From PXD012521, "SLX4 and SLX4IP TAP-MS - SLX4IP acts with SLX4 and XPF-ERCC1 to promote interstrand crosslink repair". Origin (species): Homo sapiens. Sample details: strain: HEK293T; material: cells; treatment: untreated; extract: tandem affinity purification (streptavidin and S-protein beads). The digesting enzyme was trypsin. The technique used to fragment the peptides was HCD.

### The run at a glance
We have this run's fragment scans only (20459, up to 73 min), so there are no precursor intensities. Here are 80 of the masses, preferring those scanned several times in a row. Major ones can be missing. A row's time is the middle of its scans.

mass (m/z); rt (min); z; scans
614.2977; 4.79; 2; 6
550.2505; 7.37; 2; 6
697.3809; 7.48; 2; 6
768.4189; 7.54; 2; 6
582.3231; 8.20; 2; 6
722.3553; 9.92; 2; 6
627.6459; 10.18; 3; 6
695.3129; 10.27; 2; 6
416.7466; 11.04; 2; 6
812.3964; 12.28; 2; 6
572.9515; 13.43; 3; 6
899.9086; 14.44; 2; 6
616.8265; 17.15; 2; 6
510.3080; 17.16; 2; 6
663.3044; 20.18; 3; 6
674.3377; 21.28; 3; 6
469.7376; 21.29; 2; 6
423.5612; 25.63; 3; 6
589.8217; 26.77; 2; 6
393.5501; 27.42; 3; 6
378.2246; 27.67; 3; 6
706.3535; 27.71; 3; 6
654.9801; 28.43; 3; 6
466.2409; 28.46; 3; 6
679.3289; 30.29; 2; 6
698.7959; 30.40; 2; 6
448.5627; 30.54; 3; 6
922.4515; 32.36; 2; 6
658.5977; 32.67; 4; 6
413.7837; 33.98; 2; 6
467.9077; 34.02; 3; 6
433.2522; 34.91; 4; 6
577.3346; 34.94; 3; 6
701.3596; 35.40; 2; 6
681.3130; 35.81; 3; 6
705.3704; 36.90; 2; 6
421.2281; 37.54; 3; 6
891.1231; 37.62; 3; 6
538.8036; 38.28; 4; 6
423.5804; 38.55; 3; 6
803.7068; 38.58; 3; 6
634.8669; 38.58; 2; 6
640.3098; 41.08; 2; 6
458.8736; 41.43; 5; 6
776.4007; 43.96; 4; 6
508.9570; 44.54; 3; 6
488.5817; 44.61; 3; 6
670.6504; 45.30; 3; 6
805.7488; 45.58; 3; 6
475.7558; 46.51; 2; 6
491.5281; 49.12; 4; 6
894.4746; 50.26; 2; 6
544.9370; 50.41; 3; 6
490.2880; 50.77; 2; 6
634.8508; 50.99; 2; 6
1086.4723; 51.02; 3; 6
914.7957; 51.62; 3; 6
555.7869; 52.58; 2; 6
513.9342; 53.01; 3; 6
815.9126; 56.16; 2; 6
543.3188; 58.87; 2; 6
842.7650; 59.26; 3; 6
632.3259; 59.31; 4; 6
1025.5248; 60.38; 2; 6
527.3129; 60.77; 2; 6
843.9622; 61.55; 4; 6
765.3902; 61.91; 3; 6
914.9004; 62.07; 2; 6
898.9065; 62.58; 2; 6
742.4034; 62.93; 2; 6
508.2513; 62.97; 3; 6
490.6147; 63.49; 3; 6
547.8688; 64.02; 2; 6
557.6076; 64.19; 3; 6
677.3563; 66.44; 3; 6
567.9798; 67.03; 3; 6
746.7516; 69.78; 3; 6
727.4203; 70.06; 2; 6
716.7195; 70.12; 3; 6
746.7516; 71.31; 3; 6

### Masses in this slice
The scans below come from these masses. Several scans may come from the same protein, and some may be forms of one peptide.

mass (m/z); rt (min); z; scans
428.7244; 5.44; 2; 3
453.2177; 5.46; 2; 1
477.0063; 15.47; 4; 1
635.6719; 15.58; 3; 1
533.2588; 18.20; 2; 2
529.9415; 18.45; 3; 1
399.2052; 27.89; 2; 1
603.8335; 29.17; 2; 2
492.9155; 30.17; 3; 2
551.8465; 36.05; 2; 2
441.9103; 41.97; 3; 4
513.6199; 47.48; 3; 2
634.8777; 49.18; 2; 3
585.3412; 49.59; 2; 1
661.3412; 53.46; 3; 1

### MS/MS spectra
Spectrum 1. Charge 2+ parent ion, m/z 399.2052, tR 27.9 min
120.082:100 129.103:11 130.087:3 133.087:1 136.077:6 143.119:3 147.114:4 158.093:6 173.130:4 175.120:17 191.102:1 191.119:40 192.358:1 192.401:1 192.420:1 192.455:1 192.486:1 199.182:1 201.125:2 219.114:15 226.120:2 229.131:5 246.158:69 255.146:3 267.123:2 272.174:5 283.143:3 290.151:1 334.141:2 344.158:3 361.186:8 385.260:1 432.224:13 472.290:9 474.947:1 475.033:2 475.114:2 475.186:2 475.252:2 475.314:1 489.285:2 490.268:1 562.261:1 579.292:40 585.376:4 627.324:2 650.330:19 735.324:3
What each peak is:
- y1, 175.120
- y2, 246.158
- y3, 361.186
- y4, 432.224
- y5, 579.292
- y5²⁺, 290.151
- y6, 650.330
- b2, 219.114
- y1-NH3, 158.093
- y2-NH3, 229.131
- y3-NH3, 344.158
- y5-NH3, 562.261
- a2, 191.119
- int. FAD, 334.141
- F immonium, 120.082
Proposed sequence: FAFADAR (prob. 99%)
From: Regulator of telomere elongation helicase 1 (RTEL1, Q9NZ71)

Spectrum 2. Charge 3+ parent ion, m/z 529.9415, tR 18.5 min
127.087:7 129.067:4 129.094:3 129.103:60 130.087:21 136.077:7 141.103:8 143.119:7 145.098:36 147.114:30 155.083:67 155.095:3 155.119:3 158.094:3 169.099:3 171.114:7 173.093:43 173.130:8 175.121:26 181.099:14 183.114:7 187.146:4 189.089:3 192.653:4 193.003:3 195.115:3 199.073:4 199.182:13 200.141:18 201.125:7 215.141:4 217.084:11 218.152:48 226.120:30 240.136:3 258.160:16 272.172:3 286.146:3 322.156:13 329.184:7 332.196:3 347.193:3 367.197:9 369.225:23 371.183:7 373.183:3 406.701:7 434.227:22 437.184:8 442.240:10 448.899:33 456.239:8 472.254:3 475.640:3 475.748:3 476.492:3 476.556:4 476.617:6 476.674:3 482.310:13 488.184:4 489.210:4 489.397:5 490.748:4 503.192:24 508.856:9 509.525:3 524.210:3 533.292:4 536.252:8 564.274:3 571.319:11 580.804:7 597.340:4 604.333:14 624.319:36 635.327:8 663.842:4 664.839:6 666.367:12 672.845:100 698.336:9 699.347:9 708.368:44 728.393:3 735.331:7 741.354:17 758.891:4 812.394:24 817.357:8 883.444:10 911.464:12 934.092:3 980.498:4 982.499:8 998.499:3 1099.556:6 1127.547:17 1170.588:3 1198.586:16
What each peak is:
- y1, 147.114
- y2, 218.152
- y3, 347.193
- y4, 434.227
- y5, 533.292
- y6, 604.333
- y11²⁺, 580.804
- y12²⁺, 624.319
- y13²⁺, 672.845
- y13³⁺, 448.899
- y14²⁺, 708.368
- y15²⁺, 758.891
- b2, 173.093
- y1-H2O, 129.103
- y1-NH3, 130.087
- y2-H2O, 200.141
- y2-NH3, 201.125
- y3-H2O, 329.184
- y13-H2O²⁺, 663.842
- b2-H2O, 155.083
- b3-H2O, 226.120
- b7-NH3, 666.367
- a2, 145.098
- int. AP-CO, 141.103
- int. AV-CO, 143.119
- int. AP, 169.099
- int. AV, 171.114
- int. SE-CO, 189.089
- int. SE-H2O, 199.073
- int. SE, 217.084
Proposed sequence: ATAPSVRGEDAVSEAK (prob. 99%)
From: Regulator of telomere elongation helicase 1 (RTEL1, Q9NZ71)

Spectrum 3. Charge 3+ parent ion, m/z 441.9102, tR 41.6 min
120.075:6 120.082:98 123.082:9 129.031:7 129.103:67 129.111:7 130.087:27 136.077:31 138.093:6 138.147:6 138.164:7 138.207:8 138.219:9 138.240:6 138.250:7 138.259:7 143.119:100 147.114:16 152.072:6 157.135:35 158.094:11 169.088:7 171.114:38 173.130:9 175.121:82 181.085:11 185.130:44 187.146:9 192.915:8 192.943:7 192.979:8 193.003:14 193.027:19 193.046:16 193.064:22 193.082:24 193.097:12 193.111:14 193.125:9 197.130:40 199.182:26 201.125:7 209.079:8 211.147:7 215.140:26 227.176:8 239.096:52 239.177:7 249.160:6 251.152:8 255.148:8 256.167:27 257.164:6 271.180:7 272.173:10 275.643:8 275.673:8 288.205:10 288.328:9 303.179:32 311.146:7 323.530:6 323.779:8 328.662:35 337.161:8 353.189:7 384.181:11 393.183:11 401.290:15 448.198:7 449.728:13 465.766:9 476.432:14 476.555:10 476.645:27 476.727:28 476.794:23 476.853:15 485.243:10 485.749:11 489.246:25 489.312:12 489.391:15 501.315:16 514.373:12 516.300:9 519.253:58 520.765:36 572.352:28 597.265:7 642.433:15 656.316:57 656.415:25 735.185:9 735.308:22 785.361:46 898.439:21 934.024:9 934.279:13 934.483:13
What each peak is:
- y1, 175.121
- y2, 303.179
- y4, 519.253
- y5, 656.316
- y5²⁺, 328.662
- y6, 785.361
- y6²⁺, 393.183
- y7, 898.439
- y7²⁺, 449.728
- y8²⁺, 485.243
- y9²⁺, 520.765
- b2, 171.114
- y1-NH3, 158.094
- y6-H2O²⁺, 384.181
- y8-NH3²⁺, 476.727
- a2, 143.119
- int. LAA, 256.167
- y8²⁺ isotope, 485.749
Proposed sequence: GLLAALEHSEQR (prob. 99%)
From: Regulator of telomere elongation helicase 1 (RTEL1, Q9NZ71)

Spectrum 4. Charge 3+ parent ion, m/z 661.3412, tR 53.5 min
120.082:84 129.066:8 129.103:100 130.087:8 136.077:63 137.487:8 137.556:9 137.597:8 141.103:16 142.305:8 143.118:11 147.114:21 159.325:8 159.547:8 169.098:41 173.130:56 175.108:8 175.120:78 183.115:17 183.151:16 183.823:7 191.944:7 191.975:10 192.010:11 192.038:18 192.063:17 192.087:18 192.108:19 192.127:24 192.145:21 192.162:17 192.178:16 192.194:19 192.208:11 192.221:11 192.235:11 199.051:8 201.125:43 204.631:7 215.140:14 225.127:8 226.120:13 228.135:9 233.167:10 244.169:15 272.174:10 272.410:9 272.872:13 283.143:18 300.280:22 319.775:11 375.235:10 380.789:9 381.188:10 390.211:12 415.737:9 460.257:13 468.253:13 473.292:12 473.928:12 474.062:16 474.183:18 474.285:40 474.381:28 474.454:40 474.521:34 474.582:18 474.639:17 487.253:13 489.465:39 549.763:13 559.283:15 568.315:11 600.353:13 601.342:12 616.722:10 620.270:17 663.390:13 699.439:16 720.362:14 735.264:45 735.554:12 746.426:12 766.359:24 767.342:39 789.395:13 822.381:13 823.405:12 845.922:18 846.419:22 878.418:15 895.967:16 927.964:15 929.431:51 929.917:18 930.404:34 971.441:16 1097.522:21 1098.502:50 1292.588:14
What each peak is: none made
Proposed sequence: no peptide assigned

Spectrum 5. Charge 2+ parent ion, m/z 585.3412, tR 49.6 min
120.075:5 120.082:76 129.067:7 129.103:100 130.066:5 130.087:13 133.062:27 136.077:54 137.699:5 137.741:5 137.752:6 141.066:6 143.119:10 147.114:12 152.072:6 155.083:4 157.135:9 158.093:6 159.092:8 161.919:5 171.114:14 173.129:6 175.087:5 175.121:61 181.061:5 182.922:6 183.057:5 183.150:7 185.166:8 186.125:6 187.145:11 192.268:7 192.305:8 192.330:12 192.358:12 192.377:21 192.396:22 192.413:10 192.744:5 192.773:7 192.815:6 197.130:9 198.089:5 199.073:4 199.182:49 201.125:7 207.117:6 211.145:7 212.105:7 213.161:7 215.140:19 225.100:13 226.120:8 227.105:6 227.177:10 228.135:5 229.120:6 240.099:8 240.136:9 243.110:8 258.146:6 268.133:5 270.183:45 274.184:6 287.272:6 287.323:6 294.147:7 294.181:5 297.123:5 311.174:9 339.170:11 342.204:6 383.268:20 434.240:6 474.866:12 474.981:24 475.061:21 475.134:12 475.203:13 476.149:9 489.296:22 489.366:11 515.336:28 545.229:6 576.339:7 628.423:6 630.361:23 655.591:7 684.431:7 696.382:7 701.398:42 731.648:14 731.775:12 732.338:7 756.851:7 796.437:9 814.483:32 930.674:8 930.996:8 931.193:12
What each peak is:
- y1, 175.121
- y4, 515.336
- y5, 630.361
- y6, 701.398
- y7, 814.483
- b2, 243.110
- y1-NH3, 158.093
- b2-H2O, 225.100
- b3-NH3, 339.170
- precursor-H2O²⁺, 576.339
Proposed sequence: QNLLADIQVR (prob. 99%)
From: Structure-specific endonuclease subunit EME1 (EME1, Q96AY2)

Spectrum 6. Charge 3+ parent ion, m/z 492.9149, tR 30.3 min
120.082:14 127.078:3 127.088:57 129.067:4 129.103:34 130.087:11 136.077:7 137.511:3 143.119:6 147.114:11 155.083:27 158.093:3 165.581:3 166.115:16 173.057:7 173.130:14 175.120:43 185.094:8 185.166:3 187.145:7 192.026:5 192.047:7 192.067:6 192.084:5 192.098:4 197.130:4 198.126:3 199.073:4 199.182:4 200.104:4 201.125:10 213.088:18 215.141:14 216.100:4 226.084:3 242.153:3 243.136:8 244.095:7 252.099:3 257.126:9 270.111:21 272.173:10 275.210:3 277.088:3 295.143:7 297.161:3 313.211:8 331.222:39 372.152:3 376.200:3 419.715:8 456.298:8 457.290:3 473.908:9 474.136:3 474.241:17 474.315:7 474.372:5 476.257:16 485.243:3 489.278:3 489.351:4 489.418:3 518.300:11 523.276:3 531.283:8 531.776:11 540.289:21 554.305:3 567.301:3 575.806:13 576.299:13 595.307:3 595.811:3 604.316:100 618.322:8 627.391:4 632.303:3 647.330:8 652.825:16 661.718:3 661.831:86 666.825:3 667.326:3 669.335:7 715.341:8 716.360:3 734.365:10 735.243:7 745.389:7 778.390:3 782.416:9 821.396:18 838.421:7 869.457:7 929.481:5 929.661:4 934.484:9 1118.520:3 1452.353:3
What each peak is:
- y1, 175.120
- y2, 331.222
- y2²⁺, 166.115
- y4²⁺, 297.161
- y6²⁺, 376.200
- y7, 838.421
- y7²⁺, 419.715
- y8²⁺, 476.257
- y9²⁺, 540.289
- y10²⁺, 575.806
- y11²⁺, 604.316
- y12²⁺, 661.831
- y13³⁺, 473.908
- b2, 155.083
- b3, 270.111
- y1-NH3, 158.093
- y2-H2O, 313.211
- y4-NH3, 576.299
- y5-NH3, 647.330
- y6-NH3, 734.365
- y7-NH3, 821.396
- y8-NH3, 934.484
- y9-H2O²⁺, 531.283
- y9-NH3²⁺, 531.776
- y11-H2O²⁺, 595.307
- y12-H2O²⁺, 652.825
- b3-H2O, 252.099
- a2, 127.088
- int. GA, 129.067
- int. DG, 173.057
- int. LS-CO, 173.130
- int. PD-CO, 185.094
- int. AQ, 200.104
- int. LS, 201.125
- int. PD, 213.088
- int. QL, 242.153
- int. DGA, 244.095
- int. GAQ, 257.126
- int. DGAQ, 372.152
- F immonium, 120.082
- y11-H2O²⁺ isotope, 595.811
Proposed sequence: GPDGAQLSSAFDRR (prob. 99%)
From: Regulator of telomere elongation helicase 1 (RTEL1, Q9NZ71)

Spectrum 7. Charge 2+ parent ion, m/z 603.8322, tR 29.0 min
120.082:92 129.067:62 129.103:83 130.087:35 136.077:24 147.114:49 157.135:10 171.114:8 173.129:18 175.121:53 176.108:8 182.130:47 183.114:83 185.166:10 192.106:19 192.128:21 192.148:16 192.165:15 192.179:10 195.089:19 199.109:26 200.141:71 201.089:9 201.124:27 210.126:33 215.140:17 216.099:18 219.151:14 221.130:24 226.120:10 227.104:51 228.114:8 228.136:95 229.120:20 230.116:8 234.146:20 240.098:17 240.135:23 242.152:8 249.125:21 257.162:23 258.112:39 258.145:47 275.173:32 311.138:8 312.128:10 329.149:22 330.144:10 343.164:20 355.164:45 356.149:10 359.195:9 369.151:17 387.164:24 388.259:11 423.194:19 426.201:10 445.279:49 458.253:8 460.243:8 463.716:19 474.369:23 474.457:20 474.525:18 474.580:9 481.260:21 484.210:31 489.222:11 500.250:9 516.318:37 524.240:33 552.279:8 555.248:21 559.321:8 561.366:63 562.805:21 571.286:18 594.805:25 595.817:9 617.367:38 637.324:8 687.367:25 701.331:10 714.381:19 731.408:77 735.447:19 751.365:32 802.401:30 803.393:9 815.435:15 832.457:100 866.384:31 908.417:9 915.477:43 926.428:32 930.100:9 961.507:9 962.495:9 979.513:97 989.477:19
What each peak is:
- y1, 147.114
- y2, 275.173
- y3, 388.259
- y4, 445.279
- y5, 516.318
- y6, 617.367
- y7, 731.408
- y8, 832.457
- b2, 129.067
- b3, 228.136
- y1-H2O, 129.103
- y1-NH3, 130.087
- y2-H2O, 257.162
- y2-NH3, 258.145
- y7-NH3, 714.381
- y8-NH3, 815.435
- y9-H2O, 961.507
- y9-NH3, 962.495
- y9-H2O²⁺, 481.260
- b3-H2O, 210.126
- a3, 200.141
- int. TAG, 230.116
- int. AGL, 242.152
- F immonium, 120.082
Proposed sequence: AGVFTNTAGLQK (prob. 99%)
From: Regulator of telomere elongation helicase 1 (RTEL1, Q9NZ71)
Likely co-fragmented peptide: QVLDNLTM(ox)EK, 2+, precursor 603.81. Ions: y3 423.194, y4 524.240, y5 637.324, y6 751.365

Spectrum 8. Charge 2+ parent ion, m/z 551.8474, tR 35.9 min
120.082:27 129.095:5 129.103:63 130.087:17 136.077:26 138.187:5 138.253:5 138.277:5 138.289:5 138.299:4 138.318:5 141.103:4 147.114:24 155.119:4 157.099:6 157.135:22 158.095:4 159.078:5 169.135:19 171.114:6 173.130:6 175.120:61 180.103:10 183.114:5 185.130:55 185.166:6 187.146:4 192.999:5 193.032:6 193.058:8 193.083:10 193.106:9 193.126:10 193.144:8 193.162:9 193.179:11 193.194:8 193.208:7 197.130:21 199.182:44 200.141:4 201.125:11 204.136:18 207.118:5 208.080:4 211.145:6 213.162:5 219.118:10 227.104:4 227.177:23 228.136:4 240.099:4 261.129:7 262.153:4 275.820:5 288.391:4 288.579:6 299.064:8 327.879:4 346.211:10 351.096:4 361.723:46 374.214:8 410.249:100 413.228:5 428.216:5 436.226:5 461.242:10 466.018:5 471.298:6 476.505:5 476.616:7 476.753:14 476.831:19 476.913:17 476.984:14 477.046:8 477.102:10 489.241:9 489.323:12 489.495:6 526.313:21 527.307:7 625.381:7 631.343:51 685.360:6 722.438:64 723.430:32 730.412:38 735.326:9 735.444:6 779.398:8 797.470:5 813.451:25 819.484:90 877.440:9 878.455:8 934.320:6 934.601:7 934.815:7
What each peak is:
- y1, 175.120
- y3, 413.228
- y4, 526.313
- y5, 625.381
- y6, 722.438
- y6²⁺, 361.723
- y7, 819.484
- y7²⁺, 410.249
- b2, 185.130
- y1-NH3, 158.095
- a2, 157.135
Proposed sequence: LAVPPVLTHR (prob. 99%)
From: Regulator of telomere elongation helicase 1 (RTEL1, Q9NZ71)

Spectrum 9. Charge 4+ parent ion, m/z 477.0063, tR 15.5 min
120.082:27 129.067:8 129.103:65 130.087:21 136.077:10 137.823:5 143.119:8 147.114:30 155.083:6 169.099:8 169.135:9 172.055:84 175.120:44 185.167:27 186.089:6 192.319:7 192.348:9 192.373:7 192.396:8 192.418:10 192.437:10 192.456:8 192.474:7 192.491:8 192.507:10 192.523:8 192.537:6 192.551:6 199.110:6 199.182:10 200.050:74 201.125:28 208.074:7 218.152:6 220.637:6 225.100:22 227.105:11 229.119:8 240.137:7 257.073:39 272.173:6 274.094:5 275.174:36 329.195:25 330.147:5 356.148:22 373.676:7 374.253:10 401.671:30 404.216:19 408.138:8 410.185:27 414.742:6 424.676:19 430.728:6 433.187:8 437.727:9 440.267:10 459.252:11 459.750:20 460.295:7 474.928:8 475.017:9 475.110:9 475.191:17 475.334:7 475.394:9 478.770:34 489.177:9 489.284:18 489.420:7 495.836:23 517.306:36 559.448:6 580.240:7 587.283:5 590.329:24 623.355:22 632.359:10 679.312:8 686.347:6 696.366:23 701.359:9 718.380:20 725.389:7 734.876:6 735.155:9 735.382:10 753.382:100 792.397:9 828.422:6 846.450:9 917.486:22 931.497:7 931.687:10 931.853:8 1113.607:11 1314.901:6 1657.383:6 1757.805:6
What each peak is:
- y1, 147.114
- y2, 218.152
- y3, 374.253
- y4, 489.284
- y5, 590.329
- y6, 718.380
- y6³⁺, 240.137
- y8, 846.450
- y9, 917.486
- y9²⁺, 459.252
- y11, 1113.607
- y13²⁺, 686.347
- y14²⁺, 734.876
- b7, 792.397
- y1-H2O, 129.103
- y1-NH3, 130.087
- y2-NH3, 201.125
- y6-NH3, 701.359
- a2, 185.167
- y14²⁺ isotope, 735.382
Proposed sequence: LVSHPEEPVAGAQTDRAK (prob. 99%)
From: Regulator of telomere elongation helicase 1 (RTEL1, Q9NZ71)

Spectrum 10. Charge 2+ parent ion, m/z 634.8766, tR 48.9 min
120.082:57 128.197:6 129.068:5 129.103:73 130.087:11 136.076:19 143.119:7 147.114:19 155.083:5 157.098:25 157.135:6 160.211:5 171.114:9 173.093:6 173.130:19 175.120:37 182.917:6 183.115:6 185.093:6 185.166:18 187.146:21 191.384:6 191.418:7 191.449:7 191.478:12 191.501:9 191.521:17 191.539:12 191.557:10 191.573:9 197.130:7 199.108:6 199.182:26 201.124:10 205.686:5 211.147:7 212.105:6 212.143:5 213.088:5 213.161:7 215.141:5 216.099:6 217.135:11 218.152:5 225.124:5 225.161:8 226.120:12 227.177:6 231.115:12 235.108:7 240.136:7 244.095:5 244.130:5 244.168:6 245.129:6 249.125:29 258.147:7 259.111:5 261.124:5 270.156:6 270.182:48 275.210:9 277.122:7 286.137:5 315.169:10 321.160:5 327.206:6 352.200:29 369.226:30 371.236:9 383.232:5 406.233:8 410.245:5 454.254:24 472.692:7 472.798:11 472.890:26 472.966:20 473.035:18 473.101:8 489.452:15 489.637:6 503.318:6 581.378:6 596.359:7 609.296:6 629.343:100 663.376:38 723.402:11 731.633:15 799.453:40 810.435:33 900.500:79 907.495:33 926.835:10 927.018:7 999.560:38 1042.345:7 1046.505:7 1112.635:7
What each peak is:
- y1, 175.120
- y3, 369.226
- y5, 629.343
- y7, 799.453
- y8, 900.500
- y9, 999.560
- b2, 157.098
- b3, 270.182
- y3-NH3, 352.200
- a2, 129.103
- int. VTG-H2O, 240.136
- int. VTG, 258.147
- Y immonium, 136.076
Proposed sequence: GVIVTGLPYPPR (prob. 99%)
From: Regulator of telomere elongation helicase 1 (RTEL1, Q9NZ71)

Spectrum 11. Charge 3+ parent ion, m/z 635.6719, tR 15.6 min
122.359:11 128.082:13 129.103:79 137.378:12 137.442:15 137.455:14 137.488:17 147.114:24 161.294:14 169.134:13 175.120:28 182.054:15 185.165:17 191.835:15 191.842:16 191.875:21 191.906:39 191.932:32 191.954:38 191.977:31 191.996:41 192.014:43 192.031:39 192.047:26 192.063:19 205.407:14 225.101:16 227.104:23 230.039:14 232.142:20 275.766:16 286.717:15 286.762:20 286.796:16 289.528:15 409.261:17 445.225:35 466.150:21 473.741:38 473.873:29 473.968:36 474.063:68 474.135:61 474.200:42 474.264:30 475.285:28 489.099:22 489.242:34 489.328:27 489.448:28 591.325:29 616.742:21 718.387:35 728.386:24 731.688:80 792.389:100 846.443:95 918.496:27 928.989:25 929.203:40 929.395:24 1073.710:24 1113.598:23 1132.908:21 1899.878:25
The same neutral mass as scan 9, in a different charge state and at about the same time. The peaks in common include that scan's b7, y1, y6, y8 and y11.
What each peak is:
- y1, 147.114
- y6, 718.387
- y8, 846.443
- y11, 1113.598
- b7, 792.389
- b8²⁺, 445.225
- y1-H2O, 129.103
- a2, 185.165
Proposed sequence: LVSHPEEPVAGAQTDRAK (prob. 90%)
From: Regulator of telomere elongation helicase 1 (RTEL1, Q9NZ71)

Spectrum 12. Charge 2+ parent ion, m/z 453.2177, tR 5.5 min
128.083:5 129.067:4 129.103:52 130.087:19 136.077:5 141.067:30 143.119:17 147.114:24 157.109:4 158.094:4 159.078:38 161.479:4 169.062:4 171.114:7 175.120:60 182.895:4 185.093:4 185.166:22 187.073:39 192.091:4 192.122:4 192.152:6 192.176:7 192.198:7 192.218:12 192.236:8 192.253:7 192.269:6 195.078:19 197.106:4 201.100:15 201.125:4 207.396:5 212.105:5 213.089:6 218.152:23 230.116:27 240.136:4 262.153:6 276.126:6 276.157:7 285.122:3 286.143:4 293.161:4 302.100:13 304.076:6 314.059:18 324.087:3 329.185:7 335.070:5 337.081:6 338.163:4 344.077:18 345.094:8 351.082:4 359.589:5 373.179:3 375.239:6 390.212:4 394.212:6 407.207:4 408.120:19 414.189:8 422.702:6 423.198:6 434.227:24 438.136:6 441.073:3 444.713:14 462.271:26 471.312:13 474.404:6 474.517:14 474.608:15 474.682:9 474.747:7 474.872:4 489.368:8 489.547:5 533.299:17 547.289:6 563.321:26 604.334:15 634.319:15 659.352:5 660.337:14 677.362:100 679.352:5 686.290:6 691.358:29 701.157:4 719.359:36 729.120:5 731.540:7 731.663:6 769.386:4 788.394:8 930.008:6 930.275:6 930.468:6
Against scan 2, the neutral mass is about 682.38 Da lighter. Recurring here: that scan's y1, y2, y4, y5 and y6.
What each peak is:
- y1, 147.114
- y2, 218.152
- y4, 434.227
- y5, 533.299
- y6, 604.334
- y7, 719.359
- b2, 187.073
- b3, 302.100
- y1-H2O, 129.103
- y1-NH3, 130.087
- y2-NH3, 201.125
- y3-H2O, 329.185
- b2-H2O, 169.062
- a2, 159.078
- int. DAV, 286.143
Proposed sequence: GEDAVSEAK (prob. 99%)
From: Regulator of telomere elongation helicase 1 (RTEL1, Q9NZ71)
Likely co-fragmented peptide: TQNTSLSR, 2+, precursor 453.74. Ions: y1 175.120, b2 230.116, y2 262.153, y3 375.239, y4 462.271, y5 563.321, y6 677.362

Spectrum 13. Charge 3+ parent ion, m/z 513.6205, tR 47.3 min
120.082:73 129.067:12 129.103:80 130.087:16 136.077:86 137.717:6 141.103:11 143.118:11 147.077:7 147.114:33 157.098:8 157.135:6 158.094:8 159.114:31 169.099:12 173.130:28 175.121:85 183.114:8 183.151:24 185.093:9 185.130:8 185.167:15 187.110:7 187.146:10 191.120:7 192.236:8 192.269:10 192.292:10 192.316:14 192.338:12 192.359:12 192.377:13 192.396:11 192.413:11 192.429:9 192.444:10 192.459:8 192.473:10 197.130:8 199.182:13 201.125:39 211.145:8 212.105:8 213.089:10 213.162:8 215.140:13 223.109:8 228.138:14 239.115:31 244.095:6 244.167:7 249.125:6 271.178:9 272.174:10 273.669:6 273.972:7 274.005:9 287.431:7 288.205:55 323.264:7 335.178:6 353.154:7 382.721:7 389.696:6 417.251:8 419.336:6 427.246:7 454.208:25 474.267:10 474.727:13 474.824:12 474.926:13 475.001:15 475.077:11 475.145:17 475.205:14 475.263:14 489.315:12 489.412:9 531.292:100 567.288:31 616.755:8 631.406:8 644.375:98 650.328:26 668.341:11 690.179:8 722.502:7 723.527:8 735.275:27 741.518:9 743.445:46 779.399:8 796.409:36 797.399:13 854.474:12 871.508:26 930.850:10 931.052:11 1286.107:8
What each peak is:
- y1, 175.121
- y2, 288.205
- y3, 417.251
- y4, 531.292
- y5, 644.375
- y6, 743.445
- y7, 871.508
- b2, 239.115
- b4, 454.208
- b5, 567.288
- b6, 668.341
- b7, 796.409
- y1-NH3, 158.094
- y2-NH3, 271.178
- y7-NH3, 854.474
- b6-H2O, 650.328
- b7-H2O²⁺, 389.696
Proposed sequence: THSQLTQVINELR (prob. 99%)
From: Regulator of telomere elongation helicase 1 (RTEL1, Q9NZ71)

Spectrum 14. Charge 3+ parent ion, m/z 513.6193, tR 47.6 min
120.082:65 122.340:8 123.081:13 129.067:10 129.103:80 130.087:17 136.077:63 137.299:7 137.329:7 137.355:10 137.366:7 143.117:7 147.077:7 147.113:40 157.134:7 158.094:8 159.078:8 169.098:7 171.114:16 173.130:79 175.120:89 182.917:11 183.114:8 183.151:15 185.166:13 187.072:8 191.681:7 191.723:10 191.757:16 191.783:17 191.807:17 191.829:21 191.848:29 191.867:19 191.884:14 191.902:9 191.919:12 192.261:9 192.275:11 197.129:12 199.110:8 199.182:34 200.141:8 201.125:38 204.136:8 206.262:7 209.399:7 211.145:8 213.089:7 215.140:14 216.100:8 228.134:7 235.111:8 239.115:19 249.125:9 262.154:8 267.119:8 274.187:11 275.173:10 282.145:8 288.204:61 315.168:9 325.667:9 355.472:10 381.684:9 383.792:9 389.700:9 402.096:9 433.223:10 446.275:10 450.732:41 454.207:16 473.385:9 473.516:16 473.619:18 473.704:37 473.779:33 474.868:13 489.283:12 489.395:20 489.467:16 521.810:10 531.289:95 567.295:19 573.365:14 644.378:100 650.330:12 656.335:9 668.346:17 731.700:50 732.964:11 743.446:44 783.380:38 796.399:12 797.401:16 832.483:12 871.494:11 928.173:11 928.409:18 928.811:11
The same precursor as scan 13 and at about the same time. Shared peaks include scan 13's b6, b7, y1, y2, y4, y5, y6 and y7.
What each peak is:
- y1, 175.120
- y2, 288.204
- y4, 531.289
- y5, 644.378
- y6, 743.446
- y7, 871.494
- b2, 239.115
- b4, 454.207
- b5, 567.295
- b6, 668.346
- b7, 796.399
- y1-NH3, 158.094
- b6-H2O, 650.330
- b6-H2O²⁺, 325.667
- b7-H2O²⁺, 389.700
Proposed sequence: THSQLTQVINELR (prob. 99%)
From: Regulator of telomere elongation helicase 1 (RTEL1, Q9NZ71)

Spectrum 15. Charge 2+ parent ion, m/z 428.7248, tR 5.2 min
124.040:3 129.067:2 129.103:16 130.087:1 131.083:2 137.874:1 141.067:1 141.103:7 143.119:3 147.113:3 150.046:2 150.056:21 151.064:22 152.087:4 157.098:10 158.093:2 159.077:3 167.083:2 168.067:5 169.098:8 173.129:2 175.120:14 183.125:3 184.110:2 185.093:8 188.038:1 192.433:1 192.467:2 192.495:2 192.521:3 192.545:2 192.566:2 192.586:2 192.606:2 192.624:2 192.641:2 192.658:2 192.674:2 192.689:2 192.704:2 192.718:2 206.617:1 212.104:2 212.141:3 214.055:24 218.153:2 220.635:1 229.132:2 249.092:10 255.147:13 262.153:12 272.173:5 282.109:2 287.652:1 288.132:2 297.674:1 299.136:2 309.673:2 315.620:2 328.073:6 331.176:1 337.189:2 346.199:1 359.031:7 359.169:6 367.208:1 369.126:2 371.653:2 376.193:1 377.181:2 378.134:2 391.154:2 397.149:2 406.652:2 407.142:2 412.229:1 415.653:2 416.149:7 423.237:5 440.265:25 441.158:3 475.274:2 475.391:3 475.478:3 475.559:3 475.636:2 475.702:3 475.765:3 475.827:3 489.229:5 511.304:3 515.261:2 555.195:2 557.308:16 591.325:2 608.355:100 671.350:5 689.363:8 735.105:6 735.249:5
What each peak is:
- y1, 175.120
- y2, 272.173
- y4, 440.265
- y4²⁺, 220.635
- y5, 511.304
- y6, 608.355
- b2, 249.092
- y1-NH3, 158.093
- y2-NH3, 255.147
- y4-NH3, 423.237
- y6-NH3, 591.325
- b2-CH4SO, 185.093
- int. PAPA, 337.189
Proposed sequence: TM(ox)PAPAPR (prob. 98%)
From: Regulator of telomere elongation helicase 1 (RTEL1, Q9NZ71)

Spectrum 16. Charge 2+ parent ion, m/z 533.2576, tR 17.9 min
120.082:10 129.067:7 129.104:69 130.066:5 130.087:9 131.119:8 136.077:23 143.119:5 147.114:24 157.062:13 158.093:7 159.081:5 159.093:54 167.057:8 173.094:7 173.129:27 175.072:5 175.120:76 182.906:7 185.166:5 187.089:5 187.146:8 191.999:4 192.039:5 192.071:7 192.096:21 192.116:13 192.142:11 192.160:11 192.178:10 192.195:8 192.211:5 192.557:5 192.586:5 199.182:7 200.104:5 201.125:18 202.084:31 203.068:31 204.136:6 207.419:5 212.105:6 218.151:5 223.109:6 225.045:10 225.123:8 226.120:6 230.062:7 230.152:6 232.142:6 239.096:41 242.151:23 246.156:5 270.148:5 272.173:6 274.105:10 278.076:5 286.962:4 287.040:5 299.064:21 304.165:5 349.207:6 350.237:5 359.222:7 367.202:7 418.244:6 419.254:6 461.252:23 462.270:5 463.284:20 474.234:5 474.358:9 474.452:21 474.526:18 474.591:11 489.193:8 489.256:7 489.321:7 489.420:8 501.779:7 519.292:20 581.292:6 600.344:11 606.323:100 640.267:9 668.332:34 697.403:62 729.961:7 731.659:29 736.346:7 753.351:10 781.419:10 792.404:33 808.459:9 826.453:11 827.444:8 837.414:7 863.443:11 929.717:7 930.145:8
What each peak is:
- y1, 175.120
- y2, 246.156
- y4, 418.244
- y5, 519.292
- y6, 606.323
- y7, 792.404
- y8, 863.443
- b2, 203.068
- b3, 274.105
- y1-NH3, 158.093
- a2, 175.072
- W immonium, 159.093
Proposed sequence: SDAWSTTAAR (prob. 99%)
From: Regulator of telomere elongation helicase 1 (RTEL1, Q9NZ71)

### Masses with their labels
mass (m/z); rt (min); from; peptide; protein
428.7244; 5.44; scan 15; TM(ox)PAPAPR; RTEL1
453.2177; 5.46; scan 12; GEDAVSEAK; RTEL1
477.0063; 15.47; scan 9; LVSHPEEPVAGAQTDRAK; RTEL1
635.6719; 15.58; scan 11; LVSHPEEPVAGAQTDRAK; RTEL1
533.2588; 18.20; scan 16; SDAWSTTAAR; RTEL1
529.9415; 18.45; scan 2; ATAPSVRGEDAVSEAK; RTEL1
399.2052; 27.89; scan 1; FAFADAR; RTEL1
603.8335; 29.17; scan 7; AGVFTNTAGLQK; RTEL1
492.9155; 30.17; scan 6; GPDGAQLSSAFDRR; RTEL1
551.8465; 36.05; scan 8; LAVPPVLTHR; RTEL1
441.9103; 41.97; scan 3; GLLAALEHSEQR; RTEL1
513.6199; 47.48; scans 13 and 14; THSQLTQVINELR; RTEL1
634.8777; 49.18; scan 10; GVIVTGLPYPPR; RTEL1
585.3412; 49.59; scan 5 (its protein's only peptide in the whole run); QNLLADIQVR; EME1 (rests on one peptide)
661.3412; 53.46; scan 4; unassigned; -

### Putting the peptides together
- Scans 1, 2, 3, 6, 7, 8, 9, 10, 11, 12, 13, 14, 15 and 16: 12 peptides of Regulator of telomere elongation helicase 1 (RTEL1, Q9NZ71). These scans cover residues 115-127, 380-391, 438-447, 519-532, 640-651, 715-721, 755-778, 833-844, 880-897 and 1153-1162 of its 1219 residues.